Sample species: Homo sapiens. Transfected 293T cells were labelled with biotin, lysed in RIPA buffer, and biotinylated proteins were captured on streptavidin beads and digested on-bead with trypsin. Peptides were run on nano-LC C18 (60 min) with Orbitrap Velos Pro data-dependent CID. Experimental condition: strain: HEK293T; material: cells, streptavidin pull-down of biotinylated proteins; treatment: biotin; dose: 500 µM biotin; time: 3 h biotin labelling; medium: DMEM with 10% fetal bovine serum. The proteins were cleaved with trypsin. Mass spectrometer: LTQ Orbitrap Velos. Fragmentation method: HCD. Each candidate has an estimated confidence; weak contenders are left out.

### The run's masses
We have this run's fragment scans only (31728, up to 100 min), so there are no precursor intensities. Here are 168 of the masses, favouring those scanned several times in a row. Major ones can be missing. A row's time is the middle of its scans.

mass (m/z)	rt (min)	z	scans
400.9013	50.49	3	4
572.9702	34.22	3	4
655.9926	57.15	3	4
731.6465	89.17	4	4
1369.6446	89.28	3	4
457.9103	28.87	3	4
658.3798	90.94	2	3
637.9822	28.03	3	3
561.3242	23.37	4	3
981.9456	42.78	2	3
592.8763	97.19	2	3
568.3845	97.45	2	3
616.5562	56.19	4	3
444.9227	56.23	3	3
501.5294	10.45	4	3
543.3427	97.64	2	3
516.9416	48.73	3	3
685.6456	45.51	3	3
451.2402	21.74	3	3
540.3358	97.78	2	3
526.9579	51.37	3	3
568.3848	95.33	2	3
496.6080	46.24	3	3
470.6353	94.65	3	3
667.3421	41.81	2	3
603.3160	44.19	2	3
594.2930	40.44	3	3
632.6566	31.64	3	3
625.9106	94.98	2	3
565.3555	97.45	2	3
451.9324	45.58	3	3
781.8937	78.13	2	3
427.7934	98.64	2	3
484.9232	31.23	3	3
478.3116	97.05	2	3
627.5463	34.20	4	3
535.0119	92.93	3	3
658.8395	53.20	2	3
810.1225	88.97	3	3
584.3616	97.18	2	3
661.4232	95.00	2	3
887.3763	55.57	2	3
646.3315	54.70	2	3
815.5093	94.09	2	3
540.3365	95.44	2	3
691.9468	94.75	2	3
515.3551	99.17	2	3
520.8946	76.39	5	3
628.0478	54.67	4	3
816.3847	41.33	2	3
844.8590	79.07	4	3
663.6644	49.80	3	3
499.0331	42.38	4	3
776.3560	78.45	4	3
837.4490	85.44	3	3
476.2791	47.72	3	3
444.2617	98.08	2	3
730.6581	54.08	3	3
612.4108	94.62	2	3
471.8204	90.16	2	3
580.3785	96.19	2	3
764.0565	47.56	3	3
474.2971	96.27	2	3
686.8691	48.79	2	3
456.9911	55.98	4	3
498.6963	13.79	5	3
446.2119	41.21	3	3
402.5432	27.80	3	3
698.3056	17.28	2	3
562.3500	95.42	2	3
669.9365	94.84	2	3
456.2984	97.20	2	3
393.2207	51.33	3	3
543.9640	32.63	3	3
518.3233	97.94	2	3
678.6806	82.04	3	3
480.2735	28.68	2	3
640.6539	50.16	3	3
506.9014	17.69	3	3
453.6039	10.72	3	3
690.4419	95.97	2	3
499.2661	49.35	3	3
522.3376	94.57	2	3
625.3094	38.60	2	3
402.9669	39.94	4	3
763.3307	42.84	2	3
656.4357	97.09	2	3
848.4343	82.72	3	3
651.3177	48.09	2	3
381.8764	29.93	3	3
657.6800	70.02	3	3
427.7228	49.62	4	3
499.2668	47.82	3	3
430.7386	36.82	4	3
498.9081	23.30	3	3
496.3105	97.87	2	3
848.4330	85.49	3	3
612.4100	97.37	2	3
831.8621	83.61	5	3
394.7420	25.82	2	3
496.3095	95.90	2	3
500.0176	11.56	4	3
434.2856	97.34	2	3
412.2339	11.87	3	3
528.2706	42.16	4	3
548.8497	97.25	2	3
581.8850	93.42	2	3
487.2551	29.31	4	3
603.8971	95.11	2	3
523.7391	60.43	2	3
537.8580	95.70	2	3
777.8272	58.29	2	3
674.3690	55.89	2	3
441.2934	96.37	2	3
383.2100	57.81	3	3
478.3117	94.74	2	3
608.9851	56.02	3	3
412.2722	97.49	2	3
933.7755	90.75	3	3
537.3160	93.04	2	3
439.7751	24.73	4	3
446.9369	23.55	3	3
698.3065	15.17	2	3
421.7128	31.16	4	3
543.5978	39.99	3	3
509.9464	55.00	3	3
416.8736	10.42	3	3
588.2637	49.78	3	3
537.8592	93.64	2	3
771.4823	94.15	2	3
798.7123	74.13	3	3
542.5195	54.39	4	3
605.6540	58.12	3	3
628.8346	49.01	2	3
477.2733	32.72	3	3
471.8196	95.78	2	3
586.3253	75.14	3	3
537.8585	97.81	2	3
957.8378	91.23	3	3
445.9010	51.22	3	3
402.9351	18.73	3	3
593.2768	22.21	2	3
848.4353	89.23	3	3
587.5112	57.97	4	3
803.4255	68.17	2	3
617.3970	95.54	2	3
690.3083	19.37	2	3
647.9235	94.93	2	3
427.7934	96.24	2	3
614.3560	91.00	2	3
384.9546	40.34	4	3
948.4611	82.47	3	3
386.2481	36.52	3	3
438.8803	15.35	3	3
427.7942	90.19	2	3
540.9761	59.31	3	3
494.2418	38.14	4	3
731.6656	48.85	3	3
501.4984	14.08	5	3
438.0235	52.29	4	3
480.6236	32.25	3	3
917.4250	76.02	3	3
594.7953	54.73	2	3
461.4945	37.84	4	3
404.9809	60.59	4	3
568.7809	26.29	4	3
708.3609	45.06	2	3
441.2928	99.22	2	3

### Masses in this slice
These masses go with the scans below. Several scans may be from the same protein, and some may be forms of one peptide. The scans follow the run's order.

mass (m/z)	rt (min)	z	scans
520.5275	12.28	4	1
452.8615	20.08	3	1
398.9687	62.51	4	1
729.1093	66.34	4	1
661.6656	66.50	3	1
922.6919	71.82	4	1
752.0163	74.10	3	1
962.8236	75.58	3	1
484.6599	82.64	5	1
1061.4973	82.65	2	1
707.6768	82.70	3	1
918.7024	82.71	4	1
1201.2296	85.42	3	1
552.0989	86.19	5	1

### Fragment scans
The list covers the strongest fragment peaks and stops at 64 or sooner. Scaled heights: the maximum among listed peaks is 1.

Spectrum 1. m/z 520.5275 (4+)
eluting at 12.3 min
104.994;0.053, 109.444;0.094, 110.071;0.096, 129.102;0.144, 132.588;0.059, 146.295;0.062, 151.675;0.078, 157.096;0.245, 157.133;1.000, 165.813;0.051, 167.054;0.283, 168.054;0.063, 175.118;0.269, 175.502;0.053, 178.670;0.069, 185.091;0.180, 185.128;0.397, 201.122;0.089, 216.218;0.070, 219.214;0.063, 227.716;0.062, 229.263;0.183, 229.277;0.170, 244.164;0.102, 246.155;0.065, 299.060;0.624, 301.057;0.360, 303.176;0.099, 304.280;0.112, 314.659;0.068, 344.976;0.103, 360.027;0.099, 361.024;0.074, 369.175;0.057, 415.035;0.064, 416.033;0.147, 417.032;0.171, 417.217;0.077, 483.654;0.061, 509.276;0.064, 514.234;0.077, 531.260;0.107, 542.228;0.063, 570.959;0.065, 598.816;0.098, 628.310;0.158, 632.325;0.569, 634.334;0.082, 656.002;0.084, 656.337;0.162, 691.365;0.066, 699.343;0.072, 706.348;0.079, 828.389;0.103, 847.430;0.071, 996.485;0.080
First choice: LAPSPARPRHPAEAPNNGAR
Match confidence: 0.99
Fragment matches: y1 (175.118), y2 (246.155), y3 (303.176), y4 (417.217), y5 (531.260), y6 (628.310), y6 2+ (314.659), y7 (699.343), y8 (828.389), y10 (996.485), y16 3+ (570.959), y18 3+ (632.325), y19 3+ (656.002), b2 (185.128), y5-NH3 (514.234), y16-NH3 2+ (847.430), a2 (157.133), int PS-CO (157.096), int PS (185.091), int PAEA (369.175), int PSPAR (509.276), immonium H (110.071), y19 3+ isotope (656.337)

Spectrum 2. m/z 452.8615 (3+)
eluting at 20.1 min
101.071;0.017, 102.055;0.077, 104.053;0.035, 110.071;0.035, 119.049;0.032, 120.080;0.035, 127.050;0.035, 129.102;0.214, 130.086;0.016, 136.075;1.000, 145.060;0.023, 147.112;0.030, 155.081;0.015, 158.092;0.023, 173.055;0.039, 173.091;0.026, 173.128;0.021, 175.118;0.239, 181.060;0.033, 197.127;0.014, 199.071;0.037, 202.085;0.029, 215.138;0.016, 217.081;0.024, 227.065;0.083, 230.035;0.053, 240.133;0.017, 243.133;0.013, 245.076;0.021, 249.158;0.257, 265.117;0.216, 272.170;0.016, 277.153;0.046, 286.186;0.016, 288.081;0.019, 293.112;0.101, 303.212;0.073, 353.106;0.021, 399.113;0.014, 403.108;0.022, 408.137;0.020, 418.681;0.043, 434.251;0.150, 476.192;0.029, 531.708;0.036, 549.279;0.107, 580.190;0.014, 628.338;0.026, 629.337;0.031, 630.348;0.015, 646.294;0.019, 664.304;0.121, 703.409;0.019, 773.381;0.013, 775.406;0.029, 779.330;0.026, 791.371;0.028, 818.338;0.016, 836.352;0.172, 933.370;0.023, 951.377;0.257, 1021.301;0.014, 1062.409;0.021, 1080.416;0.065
First choice: IYEDGDDDMKR
Match confidence: 0.99
Fragment matches: y1 (175.118), y2 (303.212), y3 (434.251), y4 (549.279), y5 (664.304), y6 (779.330), y7 (836.352), y7 2+ (418.681), y8 (951.377), y8 2+ (476.192), y9 (1080.416), b2 (277.153), y1-NH3 (158.092), y2-NH3 (286.186), y5-H2O (646.294), y7-H2O (818.338), y8-H2O (933.370), y9-H2O (1062.409), y9-H2O 2+ (531.708), a2 (249.158), int DG-CO (145.060), int DG (173.055), int ED-CO (217.081), int ED-H2O (227.065), int ED (245.076), int YE-CO (265.117), int DGD (288.081), int YE (293.112), int DGDD (403.108), int YED (408.137), immonium E (102.055), immonium M (104.053), immonium Y (136.075)

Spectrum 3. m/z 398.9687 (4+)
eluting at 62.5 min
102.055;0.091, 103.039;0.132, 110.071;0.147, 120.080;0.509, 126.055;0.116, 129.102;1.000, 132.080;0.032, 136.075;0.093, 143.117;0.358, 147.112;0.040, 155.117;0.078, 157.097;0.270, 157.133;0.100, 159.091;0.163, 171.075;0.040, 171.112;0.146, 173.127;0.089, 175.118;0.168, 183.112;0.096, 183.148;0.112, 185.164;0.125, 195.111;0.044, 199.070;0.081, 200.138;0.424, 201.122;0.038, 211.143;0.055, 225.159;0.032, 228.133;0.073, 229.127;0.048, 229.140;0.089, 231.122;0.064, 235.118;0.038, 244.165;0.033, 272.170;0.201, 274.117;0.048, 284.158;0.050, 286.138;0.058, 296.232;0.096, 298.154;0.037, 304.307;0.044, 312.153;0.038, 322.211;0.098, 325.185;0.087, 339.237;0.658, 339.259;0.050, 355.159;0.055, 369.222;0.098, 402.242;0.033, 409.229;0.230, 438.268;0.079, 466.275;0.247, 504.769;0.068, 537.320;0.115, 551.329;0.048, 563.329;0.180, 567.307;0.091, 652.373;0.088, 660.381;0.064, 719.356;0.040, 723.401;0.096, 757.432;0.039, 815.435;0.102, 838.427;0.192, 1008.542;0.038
First choice: GVESIVAVDWKHPR
Match confidence: 0.99
Fragment matches: y1 (175.118), y2 (272.170), y3 (409.229), y4 (537.320), y5 (723.401), y6 (838.427), y8 (1008.542), y8 2+ (504.769), b2 (157.097), b3 (286.138), b4-H2O (355.159), b6-H2O (567.307), a2 (129.102), immonium E (102.055), immonium H (110.071), immonium W (159.091)

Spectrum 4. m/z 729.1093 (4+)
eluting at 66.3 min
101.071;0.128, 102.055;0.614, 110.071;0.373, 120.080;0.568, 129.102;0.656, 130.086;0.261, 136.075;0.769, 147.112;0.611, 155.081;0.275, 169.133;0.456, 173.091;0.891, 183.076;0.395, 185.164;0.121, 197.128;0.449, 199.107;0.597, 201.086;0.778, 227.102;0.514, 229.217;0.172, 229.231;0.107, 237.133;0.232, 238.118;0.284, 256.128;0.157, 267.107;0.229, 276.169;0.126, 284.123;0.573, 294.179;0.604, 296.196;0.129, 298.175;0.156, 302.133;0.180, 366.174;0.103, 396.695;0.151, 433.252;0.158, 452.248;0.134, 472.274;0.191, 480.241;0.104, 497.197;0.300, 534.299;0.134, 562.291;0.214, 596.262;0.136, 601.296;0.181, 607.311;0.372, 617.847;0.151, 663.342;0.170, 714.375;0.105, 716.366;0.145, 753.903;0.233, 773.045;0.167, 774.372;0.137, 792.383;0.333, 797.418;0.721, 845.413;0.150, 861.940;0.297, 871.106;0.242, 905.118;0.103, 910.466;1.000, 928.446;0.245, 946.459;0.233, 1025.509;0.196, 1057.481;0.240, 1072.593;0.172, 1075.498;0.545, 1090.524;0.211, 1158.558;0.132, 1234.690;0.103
First choice: EATPVVHETEPESGSQPRPAVLSGYFK at M+1
Match confidence: 0.90
Fragment matches: y1 (147.112), y2 (294.179), y5 (601.296), y6 (714.375), y11 (1234.690), y11 2+ (617.847), y14 2+ (753.903), y15 2+ (797.418), y16 2+ (861.940), y17 2+ (910.466), y17 3+ (607.311), y19 2+ (1025.509), y21 2+ (1158.558), y24 3+ (871.106), b2 (201.086), b3 (302.133), y1-H2O (129.102), y1-NH3 (130.086), y2-H2O (276.169), b2-H2O (183.076), b3-H2O (284.123), b5-H2O (480.241), b7-H2O (716.366), b8-H2O (845.413), b9-H2O (946.459), b10-H2O (1075.498), a1 (102.055), a2 (173.091), int PV-CO (169.133), int PV (197.128), int TP (199.107), int EP (227.102), int VH (237.133), int HE (267.107), int PVV (296.196), int TPV (298.175), int VHE (366.174), int PVVH (433.252), int HETE (497.197), int PVVHE (562.291), int PVVHET (663.342), immonium Q (101.071), immonium H (110.071), immonium F (120.080), immonium Y (136.075)

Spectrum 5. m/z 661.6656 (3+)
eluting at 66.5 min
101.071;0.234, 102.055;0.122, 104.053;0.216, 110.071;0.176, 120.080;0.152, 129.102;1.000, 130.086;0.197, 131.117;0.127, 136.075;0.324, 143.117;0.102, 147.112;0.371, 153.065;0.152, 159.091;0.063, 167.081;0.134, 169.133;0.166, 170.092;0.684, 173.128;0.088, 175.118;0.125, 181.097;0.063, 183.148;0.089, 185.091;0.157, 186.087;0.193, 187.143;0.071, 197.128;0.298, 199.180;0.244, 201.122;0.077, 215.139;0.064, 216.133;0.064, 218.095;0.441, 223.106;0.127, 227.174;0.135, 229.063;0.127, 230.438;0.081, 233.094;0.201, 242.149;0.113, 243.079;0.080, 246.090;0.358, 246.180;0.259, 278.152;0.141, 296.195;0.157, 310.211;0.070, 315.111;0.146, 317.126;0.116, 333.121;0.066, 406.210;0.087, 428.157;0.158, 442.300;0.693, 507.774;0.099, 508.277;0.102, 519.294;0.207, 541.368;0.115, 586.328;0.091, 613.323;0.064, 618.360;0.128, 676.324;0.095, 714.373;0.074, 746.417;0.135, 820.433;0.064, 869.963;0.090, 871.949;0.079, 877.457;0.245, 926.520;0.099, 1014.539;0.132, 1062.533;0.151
First choice: NMSYQGFTKDNGVVPVVK
Match confidence: 0.90
Fragment matches: y1 (147.112), y2 (246.180), y3 2+ (173.128), y4 (442.300), y5 (541.368), y9 (926.520), b2 (246.090), b3 (333.121), y1-H2O (129.102), y1-NH3 (130.086), b2-NH3 (229.063), b3-H2O (315.111), a2 (218.095), int VVP (296.195), immonium Q (101.071), immonium M (104.053), immonium F (120.080), immonium Y (136.075)

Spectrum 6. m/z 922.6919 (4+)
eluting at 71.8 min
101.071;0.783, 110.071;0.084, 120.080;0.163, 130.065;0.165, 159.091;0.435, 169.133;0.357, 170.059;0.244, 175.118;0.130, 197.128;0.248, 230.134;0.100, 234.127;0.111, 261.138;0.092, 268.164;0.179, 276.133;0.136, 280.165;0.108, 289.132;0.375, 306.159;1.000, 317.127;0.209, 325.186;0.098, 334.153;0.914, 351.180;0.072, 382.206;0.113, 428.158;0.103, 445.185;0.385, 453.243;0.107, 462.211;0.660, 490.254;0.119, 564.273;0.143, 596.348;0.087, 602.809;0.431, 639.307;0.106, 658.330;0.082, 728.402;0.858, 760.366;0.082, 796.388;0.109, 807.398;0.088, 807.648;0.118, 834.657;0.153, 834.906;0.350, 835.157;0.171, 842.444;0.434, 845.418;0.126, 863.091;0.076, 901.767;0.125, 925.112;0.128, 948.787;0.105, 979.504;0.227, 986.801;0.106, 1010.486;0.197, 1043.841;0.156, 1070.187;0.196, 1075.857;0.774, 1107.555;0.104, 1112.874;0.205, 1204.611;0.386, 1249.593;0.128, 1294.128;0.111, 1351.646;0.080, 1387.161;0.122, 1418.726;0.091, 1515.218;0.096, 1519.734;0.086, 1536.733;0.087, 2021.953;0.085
First choice: WFQPVANAADAEAVRGAQDVAGGSNPGAHNPSANLAR at M+1
Match confidence: 0.70
Alternative assignments: WFQPVAN[+0.9840]AADAEAVRGAQDVAGGSNPGAHNPSANLAR, 0.20
Fragment matches (top candidate): y1 (175.118), y7 (728.402), y8 (842.444), y9 (979.504), y9 2+ (490.254), y11 (1107.555), y12 (1204.611), y12 2+ (602.809), y16 (1519.734), y16 2+ (760.366), y18 2+ (845.418), y27 2+ (1294.128), y27 3+ (863.091), y28 2+ (1351.646), y29 2+ (1387.161), y29 3+ (925.112), y30 3+ (948.787), y31 3+ (986.801), y32 2+ (1515.218), y32 3+ (1010.486), y34 3+ (1075.857), b2 (334.153), b3 (462.211), b5 (658.330), b3-NH3 (445.185), a2 (306.159), int PV-CO (169.133), int PV (197.128), int PVA (268.164), int FQ (276.133), int QPV (325.186), int PVAN (382.206), int PVANA (453.243), immonium Q (101.071), immonium H (110.071), immonium F (120.080), immonium W (159.091)

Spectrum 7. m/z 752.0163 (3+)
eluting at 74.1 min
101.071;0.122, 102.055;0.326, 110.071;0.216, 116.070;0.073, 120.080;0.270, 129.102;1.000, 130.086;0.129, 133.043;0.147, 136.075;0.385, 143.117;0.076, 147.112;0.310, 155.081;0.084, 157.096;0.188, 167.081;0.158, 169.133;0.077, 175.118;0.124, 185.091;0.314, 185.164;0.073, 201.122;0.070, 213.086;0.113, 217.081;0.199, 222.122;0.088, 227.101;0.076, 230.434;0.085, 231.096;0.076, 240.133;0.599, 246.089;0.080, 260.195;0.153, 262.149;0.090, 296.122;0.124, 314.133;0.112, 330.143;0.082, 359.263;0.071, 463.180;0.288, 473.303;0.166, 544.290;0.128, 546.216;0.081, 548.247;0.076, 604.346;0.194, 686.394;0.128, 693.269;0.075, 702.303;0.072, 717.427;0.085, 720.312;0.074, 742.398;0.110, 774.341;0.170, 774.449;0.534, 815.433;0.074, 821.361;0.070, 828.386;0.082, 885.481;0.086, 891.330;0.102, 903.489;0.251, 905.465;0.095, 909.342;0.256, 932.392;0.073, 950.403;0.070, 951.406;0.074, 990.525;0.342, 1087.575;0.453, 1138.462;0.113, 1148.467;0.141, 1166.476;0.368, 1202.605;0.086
First choice: EKPSYDTETDPSEGLMNVLK at M+1
Match confidence: 0.90
Fragment matches: y1 (147.112), y2 (260.195), y3 (359.263), y4 (473.303), y5 (604.346), y6 (717.427), y7 (774.449), y8 (903.489), y9 (990.525), y10 (1087.575), y10 2+ (544.290), y11 (1202.605), b6 (720.312), b7 (821.361), b8 (950.403), b10 (1166.476), y1-H2O (129.102), y1-NH3 (130.086), y8-H2O (885.481), b2-H2O (240.133), b6-H2O (702.303), b8-H2O (932.392), b10-H2O (1148.467), a1 (102.055), int PS-CO (157.096), int PS-H2O (167.081), int PS (185.091), int DP (213.086), int DT (217.081), int TE (231.096), int MN (246.089), int TDP-H2O (296.122), int TDP (314.133), int PSYD (463.180), int PSYDTE (693.269), immonium Y (136.075), b8 isotope (951.406)

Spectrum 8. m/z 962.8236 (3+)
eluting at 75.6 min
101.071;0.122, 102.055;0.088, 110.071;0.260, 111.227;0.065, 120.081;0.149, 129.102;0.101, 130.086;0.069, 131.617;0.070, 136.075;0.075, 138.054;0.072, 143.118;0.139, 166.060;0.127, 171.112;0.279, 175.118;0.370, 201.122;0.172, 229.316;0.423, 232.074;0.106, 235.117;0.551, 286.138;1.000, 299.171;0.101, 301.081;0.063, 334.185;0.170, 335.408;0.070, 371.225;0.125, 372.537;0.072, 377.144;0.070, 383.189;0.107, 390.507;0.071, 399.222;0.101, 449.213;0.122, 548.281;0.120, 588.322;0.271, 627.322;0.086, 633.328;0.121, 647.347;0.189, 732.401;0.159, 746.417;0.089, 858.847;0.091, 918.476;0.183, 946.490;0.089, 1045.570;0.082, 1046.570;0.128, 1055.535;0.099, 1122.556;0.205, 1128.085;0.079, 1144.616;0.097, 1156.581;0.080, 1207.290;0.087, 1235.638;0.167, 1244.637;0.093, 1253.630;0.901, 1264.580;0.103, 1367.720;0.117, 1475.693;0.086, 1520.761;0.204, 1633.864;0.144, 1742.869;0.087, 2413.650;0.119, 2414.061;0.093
First choice: GLDIPHVDVVVNFDIPTHSKDYIHR
Match confidence: 0.90
Fragment matches: y1 (175.118), y4 (588.322), y7 (918.476), y8 (1055.535), y9 (1156.581), y10 (1253.630), y10 2+ (627.322), y14 (1742.869), y21 2+ (1244.637), b2 (171.112), b3 (286.138), b4 (399.222), b6 (633.328), b7 (732.401), b9 (946.490), b10 (1045.570), b11 (1144.616), b14 (1520.761), b15 (1633.864), y10-H2O (1235.638), a2 (143.118), a4 (371.225), int PH (235.117), int PHV (334.185), int NFD (377.144), int PHVD (449.213), int PHVDV (548.281), int PHVDVV (647.347), immonium H (110.071), immonium F (120.081), immonium Y (136.075)

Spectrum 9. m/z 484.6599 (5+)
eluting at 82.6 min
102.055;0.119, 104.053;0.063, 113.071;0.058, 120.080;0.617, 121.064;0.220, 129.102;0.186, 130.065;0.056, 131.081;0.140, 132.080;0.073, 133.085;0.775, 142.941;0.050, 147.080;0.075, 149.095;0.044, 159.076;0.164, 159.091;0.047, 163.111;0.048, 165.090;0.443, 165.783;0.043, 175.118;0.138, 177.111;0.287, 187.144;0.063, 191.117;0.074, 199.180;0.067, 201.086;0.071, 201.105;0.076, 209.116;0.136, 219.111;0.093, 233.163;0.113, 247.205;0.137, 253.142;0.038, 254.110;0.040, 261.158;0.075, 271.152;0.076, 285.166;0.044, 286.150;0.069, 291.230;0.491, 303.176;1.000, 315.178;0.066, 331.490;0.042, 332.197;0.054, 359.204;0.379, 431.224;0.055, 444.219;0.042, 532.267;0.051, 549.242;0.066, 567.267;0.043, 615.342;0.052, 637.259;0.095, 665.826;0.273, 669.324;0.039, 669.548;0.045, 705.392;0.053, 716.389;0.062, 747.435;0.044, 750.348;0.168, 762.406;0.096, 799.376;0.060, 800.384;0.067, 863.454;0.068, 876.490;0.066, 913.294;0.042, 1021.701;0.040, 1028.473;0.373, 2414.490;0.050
First choice: TGSGKTIAFLLPMFRHIMDQR
Match confidence: 0.99
Fragment matches: y1 (175.118), y2 (303.176), y4 (549.242), y6 (799.376), y10 2+ (665.826), y10 3+ (444.219), b2 (159.076), b5 (431.224), b6 (532.267), b8 (716.389), b9 (863.454), y2-H2O (285.166), y2-NH3 (286.150), a2 (131.081), int IAF (332.197), int PMFRH (669.324), immonium M (104.053), immonium F (120.080)

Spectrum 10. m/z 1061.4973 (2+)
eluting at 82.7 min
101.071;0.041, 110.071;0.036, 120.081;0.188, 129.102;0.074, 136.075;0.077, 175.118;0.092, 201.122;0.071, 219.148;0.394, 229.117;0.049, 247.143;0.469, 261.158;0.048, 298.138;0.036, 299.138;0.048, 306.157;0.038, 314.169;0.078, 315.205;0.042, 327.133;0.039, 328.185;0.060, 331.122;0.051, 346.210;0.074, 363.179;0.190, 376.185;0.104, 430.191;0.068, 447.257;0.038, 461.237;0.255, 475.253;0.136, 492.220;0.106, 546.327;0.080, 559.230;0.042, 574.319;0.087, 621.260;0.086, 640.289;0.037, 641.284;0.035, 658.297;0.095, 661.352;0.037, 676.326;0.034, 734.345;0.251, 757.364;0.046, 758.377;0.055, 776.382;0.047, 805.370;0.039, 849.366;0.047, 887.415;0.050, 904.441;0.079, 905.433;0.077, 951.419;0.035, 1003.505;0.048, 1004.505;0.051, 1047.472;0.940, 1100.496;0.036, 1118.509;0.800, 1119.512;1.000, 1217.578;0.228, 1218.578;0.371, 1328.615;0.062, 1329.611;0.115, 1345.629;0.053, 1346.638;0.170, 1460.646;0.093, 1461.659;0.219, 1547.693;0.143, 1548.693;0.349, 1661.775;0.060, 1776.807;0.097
First choice: FVVDLSDQ[+0.9840]VAPTDIEEGMR
Match confidence: 0.90
Alternative assignments: FVVDLSDQVAPTDIEEGMR at M+1, 0.05
Fragment matches (top candidate): y1 (175.118), y2 (306.157), y3 (363.179), y4 (492.220), y5 (621.260), y6 (734.345), y7 (849.366), y9 (1047.472), y10 (1118.509), y11 (1217.578), y13 (1461.659), y14 (1548.693), y15 (1661.775), y16 (1776.807), b2 (247.143), b3 (346.210), b4 (461.237), b5 (574.319), b6 (661.352), b7 (776.382), b8 (905.433), y10-H2O (1100.496), y12-H2O (1328.615), y12-NH3 (1329.611), b7-H2O (758.377), b8-H2O (887.415), a2 (219.148), a5 (546.327), int LS (201.122), int DL (229.117), int VVD (314.169), int VDL (328.185), immonium F (120.081), y10 isotope (1119.512)

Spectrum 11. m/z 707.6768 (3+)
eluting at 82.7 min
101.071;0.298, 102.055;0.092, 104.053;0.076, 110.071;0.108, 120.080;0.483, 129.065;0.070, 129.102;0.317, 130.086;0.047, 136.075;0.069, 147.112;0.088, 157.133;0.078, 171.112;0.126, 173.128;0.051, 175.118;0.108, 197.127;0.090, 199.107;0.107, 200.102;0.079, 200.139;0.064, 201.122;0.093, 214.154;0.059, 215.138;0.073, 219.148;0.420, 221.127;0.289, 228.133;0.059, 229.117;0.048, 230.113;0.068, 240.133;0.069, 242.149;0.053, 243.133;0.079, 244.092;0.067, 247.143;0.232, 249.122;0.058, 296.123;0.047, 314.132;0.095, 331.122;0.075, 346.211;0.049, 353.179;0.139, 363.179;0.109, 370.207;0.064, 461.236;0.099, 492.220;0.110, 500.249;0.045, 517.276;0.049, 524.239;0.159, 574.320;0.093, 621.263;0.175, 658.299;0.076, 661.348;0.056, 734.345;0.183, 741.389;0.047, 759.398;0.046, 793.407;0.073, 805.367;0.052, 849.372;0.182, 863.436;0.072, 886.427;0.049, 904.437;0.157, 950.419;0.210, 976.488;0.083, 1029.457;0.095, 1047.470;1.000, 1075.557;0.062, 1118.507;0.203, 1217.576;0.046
Compared with scan 10, the neutral mass is about 0.97 Da lighter. Recurring here: that scan's y3, y4, y5, y6, y7, y9, y10 and y11.
First choice: FVVDLSDQVAPTDIEEGMR
Match confidence: 0.99
Fragment matches: y1 (175.118), y3 (363.179), y4 (492.220), y5 (621.263), y6 (734.345), y7 (849.372), y8 (950.419), y9 (1047.470), y9 2+ (524.239), y10 (1118.507), y11 (1217.576), b2 (247.143), b3 (346.211), b4 (461.236), b5 (574.320), b6 (661.348), b8 (904.437), y9-H2O (1029.457), b8-H2O (886.427), a2 (219.148), int VA (171.112), int LS-CO (173.128), int PT (199.107), int QV-CO (200.139), int LS (201.122), int IE-CO (215.138), int QV (228.133), int DL (229.117), int IE (243.133), int DQ (244.092), int PTD-H2O (296.123), int PTD (314.132), int SDQ (331.122), immonium Q (101.071), immonium E (102.055), immonium M (104.053), immonium F (120.080)

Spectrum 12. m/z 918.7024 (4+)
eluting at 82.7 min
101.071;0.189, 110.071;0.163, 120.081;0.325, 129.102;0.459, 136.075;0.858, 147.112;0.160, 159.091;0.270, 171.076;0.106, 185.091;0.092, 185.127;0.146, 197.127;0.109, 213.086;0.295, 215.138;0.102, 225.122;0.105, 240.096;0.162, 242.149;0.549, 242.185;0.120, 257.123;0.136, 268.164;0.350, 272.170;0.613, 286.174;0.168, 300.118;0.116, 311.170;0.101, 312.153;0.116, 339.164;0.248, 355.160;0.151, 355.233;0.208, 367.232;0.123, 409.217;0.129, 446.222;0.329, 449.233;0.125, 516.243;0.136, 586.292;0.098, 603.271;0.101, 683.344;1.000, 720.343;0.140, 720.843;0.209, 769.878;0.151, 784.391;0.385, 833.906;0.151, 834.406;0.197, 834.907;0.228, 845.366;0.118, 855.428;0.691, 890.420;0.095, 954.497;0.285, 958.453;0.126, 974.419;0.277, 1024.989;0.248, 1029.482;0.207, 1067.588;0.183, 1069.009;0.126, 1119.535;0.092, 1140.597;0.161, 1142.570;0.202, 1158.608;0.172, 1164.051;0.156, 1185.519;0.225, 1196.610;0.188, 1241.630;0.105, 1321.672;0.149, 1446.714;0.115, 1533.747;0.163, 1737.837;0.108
First choice: IQLKPEQFSSYLTSPDVGFSSYELVATPHNTSK at M+1
Match confidence: 0.40
Fragment matches: y1 (147.112), y4 (449.233), y4 2+ (225.122), y5 (586.292), y6 (683.344), y7 (784.391), y8 (855.428), y9 (954.497), y10 (1067.588), y11 (1196.610), y13 (1446.714), y14 (1533.747), y16 (1737.837), y19 2+ (1024.989), b2 (242.149), b3 (355.233), b10 (1158.608), b11 (1321.672), y1-H2O (129.102), b10-H2O (1140.597), int SP (185.091), int LT-H2O (197.127), int PD (213.086), int LT (215.138), int LK (242.185), int SPD (300.118), int PDV (312.153), int PEQ (355.160), int PDVGF (516.243), int PDVGFS (603.271), immonium Q (101.071), immonium H (110.071), immonium F (120.081), immonium Y (136.075)

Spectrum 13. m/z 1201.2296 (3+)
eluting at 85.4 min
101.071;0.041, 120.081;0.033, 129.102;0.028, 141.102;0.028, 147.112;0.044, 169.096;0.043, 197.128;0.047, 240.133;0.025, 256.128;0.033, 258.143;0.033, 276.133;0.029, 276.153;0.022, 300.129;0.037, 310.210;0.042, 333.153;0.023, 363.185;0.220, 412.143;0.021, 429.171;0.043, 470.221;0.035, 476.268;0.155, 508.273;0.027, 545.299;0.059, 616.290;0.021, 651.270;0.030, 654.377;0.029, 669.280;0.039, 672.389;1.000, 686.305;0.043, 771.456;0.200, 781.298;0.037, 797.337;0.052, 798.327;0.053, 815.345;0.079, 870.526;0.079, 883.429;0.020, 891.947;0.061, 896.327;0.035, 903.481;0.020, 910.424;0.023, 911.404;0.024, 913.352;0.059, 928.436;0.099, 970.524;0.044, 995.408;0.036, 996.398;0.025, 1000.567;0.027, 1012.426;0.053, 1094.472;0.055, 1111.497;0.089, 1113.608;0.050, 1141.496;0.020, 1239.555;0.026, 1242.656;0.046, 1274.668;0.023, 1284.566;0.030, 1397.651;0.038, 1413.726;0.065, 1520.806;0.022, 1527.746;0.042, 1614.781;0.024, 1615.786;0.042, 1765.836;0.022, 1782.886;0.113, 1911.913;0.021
First choice: NGQESGLEIGTDTIQFGAPASNGNENEVVPVLSEK at M+1
Match confidence: 0.50
Alternative assignments: NGQESGLEIGTDTIQ[+0.9840]FGAPASNGNENEVVPVLSEK, 0.30
Fragment matches (top candidate): y1 (147.112), y2 (276.153), y3 (363.185), y4 (476.268), y6 (672.389), y7 (771.456), y8 (870.526), y10 (1113.608), y11 (1242.656), y13 (1413.726), y14 (1527.746), y15 (1614.781), y17 (1782.886), y17 2+ (891.947), b3 (300.129), b4 (429.171), b7 (686.305), b8 (815.345), b9 (928.436), y1-H2O (129.102), y2-H2O (258.143), y6-H2O (654.377), y17-NH3 (1765.836), y17-NH3 2+ (883.429), b4-NH3 (412.143), b7-NH3 (669.280), b8-H2O (797.337), b8-NH3 (798.327), b9-H2O (910.424), b9-NH3 (911.404), b13-H2O (1284.566), b14-H2O (1397.651), int AP-CO (141.102), int AP (169.096), int VP (197.128), int APA (240.133), int PAS (256.128), int QF (276.133), int PVL (310.210), int QFG (333.153), immonium Q (101.071), immonium F (120.081), y15 isotope (1615.786)

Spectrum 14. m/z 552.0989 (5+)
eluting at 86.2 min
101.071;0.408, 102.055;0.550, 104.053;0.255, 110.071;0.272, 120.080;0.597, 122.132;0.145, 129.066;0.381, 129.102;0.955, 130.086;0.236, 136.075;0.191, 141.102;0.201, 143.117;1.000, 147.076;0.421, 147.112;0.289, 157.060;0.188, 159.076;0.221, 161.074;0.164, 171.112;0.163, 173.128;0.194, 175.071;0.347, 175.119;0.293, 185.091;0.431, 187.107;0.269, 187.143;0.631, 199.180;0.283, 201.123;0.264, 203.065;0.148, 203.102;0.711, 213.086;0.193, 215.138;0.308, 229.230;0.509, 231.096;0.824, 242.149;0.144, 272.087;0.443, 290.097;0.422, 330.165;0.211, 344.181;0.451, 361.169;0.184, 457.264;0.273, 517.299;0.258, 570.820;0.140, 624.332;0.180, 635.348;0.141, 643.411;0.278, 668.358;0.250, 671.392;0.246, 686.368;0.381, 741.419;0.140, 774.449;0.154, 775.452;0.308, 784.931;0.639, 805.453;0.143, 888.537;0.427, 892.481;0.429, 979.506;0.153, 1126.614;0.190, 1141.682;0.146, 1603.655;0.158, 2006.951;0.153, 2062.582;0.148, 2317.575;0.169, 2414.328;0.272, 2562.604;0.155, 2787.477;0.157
First choice: TELLQTLSSDVSELLKDKTHLQEK at M+1
Match confidence: 0.90
Fragment matches: y1 (147.112), y4 (517.299), y9 (1126.614), y12 2+ (741.419), y13 2+ (784.931), b2 (231.096), b3 (344.181), b4 (457.264), b6 (686.368), y1-H2O (129.102), y1-NH3 (130.086), b2-H2O (213.086), b6-H2O (668.358), a2 (203.102), int SSD-H2O (272.087), int SSD (290.097), int SEL (330.165), immonium Q (101.071), immonium E (102.055), immonium H (110.071)

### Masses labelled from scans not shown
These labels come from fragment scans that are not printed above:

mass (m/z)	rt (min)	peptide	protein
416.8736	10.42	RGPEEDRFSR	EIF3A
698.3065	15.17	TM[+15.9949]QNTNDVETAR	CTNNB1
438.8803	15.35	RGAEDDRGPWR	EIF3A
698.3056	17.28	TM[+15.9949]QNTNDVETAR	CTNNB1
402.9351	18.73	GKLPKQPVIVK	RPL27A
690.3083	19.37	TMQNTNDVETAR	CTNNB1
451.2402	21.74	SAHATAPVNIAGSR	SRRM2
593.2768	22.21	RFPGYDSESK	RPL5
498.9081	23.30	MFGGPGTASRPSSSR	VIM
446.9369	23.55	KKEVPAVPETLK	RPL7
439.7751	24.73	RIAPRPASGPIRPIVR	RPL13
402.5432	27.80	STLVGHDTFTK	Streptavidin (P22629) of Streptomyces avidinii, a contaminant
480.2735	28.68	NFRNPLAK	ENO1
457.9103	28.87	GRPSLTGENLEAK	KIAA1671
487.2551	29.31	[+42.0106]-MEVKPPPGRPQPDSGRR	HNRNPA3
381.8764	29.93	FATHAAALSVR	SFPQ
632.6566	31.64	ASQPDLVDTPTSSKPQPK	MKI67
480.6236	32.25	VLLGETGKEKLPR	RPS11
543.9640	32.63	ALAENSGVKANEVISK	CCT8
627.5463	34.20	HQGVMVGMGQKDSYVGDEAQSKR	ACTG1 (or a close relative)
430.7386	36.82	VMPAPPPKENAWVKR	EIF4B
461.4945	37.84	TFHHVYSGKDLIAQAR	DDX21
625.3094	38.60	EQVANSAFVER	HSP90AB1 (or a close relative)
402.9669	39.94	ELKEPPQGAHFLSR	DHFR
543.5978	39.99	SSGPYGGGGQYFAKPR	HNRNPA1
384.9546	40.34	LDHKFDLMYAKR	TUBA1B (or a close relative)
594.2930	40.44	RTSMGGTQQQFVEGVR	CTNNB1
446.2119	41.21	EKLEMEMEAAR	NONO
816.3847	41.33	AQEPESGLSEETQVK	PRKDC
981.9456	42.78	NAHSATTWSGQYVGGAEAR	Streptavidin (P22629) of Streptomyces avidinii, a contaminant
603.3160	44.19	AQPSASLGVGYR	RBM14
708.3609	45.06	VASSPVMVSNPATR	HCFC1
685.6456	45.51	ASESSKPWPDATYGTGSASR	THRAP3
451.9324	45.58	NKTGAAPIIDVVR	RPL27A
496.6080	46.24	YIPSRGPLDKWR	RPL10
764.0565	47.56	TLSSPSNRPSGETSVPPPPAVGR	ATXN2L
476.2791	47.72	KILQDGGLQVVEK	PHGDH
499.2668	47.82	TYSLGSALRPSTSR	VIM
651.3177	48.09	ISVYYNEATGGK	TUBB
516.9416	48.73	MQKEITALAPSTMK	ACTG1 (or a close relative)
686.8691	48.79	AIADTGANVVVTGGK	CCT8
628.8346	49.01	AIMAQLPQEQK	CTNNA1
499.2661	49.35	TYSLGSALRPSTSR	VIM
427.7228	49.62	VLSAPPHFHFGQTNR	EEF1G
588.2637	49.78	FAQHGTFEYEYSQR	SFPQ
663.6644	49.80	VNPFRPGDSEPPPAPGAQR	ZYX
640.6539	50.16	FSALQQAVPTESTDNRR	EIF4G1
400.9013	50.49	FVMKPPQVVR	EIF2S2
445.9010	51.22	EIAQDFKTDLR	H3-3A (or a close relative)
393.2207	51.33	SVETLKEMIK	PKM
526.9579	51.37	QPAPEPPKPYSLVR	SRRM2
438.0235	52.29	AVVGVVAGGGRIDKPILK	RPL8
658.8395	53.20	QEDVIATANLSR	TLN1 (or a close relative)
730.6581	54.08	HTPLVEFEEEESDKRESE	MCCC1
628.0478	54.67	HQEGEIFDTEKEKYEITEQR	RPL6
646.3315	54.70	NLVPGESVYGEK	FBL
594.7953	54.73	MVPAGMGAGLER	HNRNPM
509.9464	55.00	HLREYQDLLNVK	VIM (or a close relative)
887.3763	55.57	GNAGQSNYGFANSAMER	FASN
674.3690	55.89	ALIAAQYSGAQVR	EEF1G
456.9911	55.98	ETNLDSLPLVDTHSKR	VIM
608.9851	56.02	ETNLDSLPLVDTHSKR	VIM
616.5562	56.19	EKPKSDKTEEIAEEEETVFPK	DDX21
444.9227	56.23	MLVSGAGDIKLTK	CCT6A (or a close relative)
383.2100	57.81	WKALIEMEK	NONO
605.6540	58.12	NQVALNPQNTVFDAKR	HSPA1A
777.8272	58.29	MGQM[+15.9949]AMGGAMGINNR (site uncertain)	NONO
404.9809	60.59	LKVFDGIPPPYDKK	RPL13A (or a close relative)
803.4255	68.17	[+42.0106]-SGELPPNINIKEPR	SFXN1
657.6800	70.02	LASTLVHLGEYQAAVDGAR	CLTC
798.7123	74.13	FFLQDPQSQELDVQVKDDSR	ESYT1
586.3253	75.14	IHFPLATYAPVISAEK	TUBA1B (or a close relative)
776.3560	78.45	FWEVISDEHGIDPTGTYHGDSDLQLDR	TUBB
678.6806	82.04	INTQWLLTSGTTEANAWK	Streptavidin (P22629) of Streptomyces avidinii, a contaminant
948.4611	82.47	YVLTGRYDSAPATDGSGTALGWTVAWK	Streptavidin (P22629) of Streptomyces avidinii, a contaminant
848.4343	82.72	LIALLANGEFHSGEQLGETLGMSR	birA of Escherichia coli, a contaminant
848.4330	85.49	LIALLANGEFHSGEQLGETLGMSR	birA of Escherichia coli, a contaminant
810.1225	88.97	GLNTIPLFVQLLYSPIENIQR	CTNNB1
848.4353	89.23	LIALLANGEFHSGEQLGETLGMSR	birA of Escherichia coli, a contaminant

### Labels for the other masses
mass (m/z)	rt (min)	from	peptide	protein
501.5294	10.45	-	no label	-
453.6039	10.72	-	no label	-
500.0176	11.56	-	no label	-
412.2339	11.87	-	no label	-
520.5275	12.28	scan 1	LAPSPARPRHPAEAPNNGAR	IRS4
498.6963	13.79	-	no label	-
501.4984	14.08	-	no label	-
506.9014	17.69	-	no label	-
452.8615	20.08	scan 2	IYEDGDDDMKR	CACYBP
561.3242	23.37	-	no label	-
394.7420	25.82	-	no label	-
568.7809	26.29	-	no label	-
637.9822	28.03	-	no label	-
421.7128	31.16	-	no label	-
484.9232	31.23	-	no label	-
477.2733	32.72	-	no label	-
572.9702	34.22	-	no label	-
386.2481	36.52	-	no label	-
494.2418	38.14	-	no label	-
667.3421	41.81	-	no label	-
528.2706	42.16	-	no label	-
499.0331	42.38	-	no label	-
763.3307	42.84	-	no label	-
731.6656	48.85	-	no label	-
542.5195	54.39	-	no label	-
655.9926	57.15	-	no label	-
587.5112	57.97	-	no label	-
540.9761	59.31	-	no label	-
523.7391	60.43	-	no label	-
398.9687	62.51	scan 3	GVESIVAVDWKHPR	EIF2D
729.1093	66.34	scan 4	EATPVVHETEPESGSQPRPAVLSGYFK at M+1	PRRC2C
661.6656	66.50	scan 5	NMSYQGFTKDNGVVPVVK	LARS1
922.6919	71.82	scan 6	WFQPVANAADAEAVRGAQDVAGGSNPGAHNPSANLAR at M+1 (uncertain)	IRS4
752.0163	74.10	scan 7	EKPSYDTETDPSEGLMNVLK at M+1	CACYBP
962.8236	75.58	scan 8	GLDIPHVDVVVNFDIPTHSKDYIHR	DDX47
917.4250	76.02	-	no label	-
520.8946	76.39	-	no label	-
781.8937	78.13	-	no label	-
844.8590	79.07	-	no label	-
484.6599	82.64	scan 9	TGSGKTIAFLLPMFRHIMDQR	DDX46
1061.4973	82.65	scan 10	FVVDLSDQ[+0.9840]VAPTDIEEGMR	PSMC2
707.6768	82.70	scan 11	FVVDLSDQVAPTDIEEGMR	PSMC2
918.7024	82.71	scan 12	IQLKPEQFSSYLTSPDVGFSSYELVATPHNTSK at M+1 (only a guess)	MEPCE, if the peptide is right
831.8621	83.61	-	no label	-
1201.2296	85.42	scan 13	NGQESGLEIGTDTIQFGAPASNGNENEVVPVLSEK at M+1 (uncertain)	PRRC2C, if the peptide is right
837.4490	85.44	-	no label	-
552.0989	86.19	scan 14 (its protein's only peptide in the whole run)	TELLQTLSSDVSELLKDKTHLQEK at M+1	CENPF (rests on one peptide)
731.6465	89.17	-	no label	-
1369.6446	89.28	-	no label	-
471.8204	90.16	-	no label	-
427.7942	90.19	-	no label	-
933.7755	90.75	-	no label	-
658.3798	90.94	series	probably an ethoxylated polymer, in a series with steps of C2H4O	-
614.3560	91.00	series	probably an ethoxylated polymer, in a series with steps of C2H4O	-
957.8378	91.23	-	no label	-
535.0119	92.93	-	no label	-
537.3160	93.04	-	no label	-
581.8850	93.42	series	probably an ethoxylated polymer, in a series with steps of C2H4O	-
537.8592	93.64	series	probably an ethoxylated polymer, in a series with steps of C2H4O	-
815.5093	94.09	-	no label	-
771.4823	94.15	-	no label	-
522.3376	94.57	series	probably an ethoxylated polymer, in a series with steps of C2H4O	-
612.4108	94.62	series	probably an ethoxylated polymer, in a series with steps of C2H4O	-
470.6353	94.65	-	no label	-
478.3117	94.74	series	probably an ethoxylated polymer, in a series with steps of C2H4O	-
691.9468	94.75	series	probably an ethoxylated polymer, in a series with steps of C2H4O	-
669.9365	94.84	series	probably an ethoxylated polymer, in a series with steps of C2H4O	-
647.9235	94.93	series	probably an ethoxylated polymer, in a series with steps of C2H4O	-
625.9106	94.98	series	probably an ethoxylated polymer, in a series with steps of C2H4O	-
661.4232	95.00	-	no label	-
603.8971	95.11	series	probably an ethoxylated polymer, in a series with steps of C2H4O	-
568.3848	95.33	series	probably an ethoxylated polymer, in a series with steps of C2H4O	-
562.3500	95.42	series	probably an ethoxylated polymer, in a series with steps of C2H4O	-
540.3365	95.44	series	probably an ethoxylated polymer, in a series with steps of C2H4O	-
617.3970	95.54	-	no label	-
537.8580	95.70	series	probably an ethoxylated polymer, in a series with steps of C2H4O	-
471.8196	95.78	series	probably an ethoxylated polymer, in a series with steps of C2H4O	-
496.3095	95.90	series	probably an ethoxylated polymer, in a series with steps of C2H4O	-
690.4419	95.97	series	probably an ethoxylated polymer, in a series with steps of C2H4O	-
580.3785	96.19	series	probably an ethoxylated polymer, in a series with steps of C2H4O	-
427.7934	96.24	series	probably an ethoxylated polymer, in a series with steps of C2H4O	-
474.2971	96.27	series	probably an ethoxylated polymer, in a series with steps of C2H4O	-
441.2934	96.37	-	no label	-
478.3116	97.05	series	probably an ethoxylated polymer, in a series with steps of C2H4O	-
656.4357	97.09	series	probably an ethoxylated polymer, in a series with steps of C2H4O	-
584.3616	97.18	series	probably an ethoxylated polymer, in a series with steps of C2H4O	-
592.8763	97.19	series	probably an ethoxylated polymer, in a series with steps of C2H4O	-
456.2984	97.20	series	probably an ethoxylated polymer, in a series with steps of C2H4O	-
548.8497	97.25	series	probably an ethoxylated polymer, in a series with steps of C2H4O	-
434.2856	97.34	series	probably an ethoxylated polymer, in a series with steps of C2H4O	-
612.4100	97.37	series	probably an ethoxylated polymer, in a series with steps of C2H4O	-
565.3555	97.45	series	probably an ethoxylated polymer, in a series with steps of C2H4O	-
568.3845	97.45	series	probably an ethoxylated polymer, in a series with steps of C2H4O	-
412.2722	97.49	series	probably an ethoxylated polymer, in a series with steps of C2H4O	-
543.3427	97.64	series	probably an ethoxylated polymer, in a series with steps of C2H4O	-
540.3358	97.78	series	probably an ethoxylated polymer, in a series with steps of C2H4O	-
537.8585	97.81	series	probably an ethoxylated polymer, in a series with steps of C2H4O	-
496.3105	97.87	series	probably an ethoxylated polymer, in a series with steps of C2H4O	-
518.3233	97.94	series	probably an ethoxylated polymer, in a series with steps of C2H4O	-
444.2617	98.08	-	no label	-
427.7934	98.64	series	probably an ethoxylated polymer, in a series with steps of C2H4O	-
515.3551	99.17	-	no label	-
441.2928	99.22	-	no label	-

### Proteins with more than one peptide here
- Scans 1 and 6: 2 peptides of Insulin receptor substrate 4 (IRS4, O14654). These scans cover residues 436-455 and 1162-1198 of its 1257 residues.
- Scans 2 and 7: 2 peptides of Calcyclin-binding protein (CACYBP, Q9HB71). These scans cover residues 177-196 and 198-208 of its 228 residues.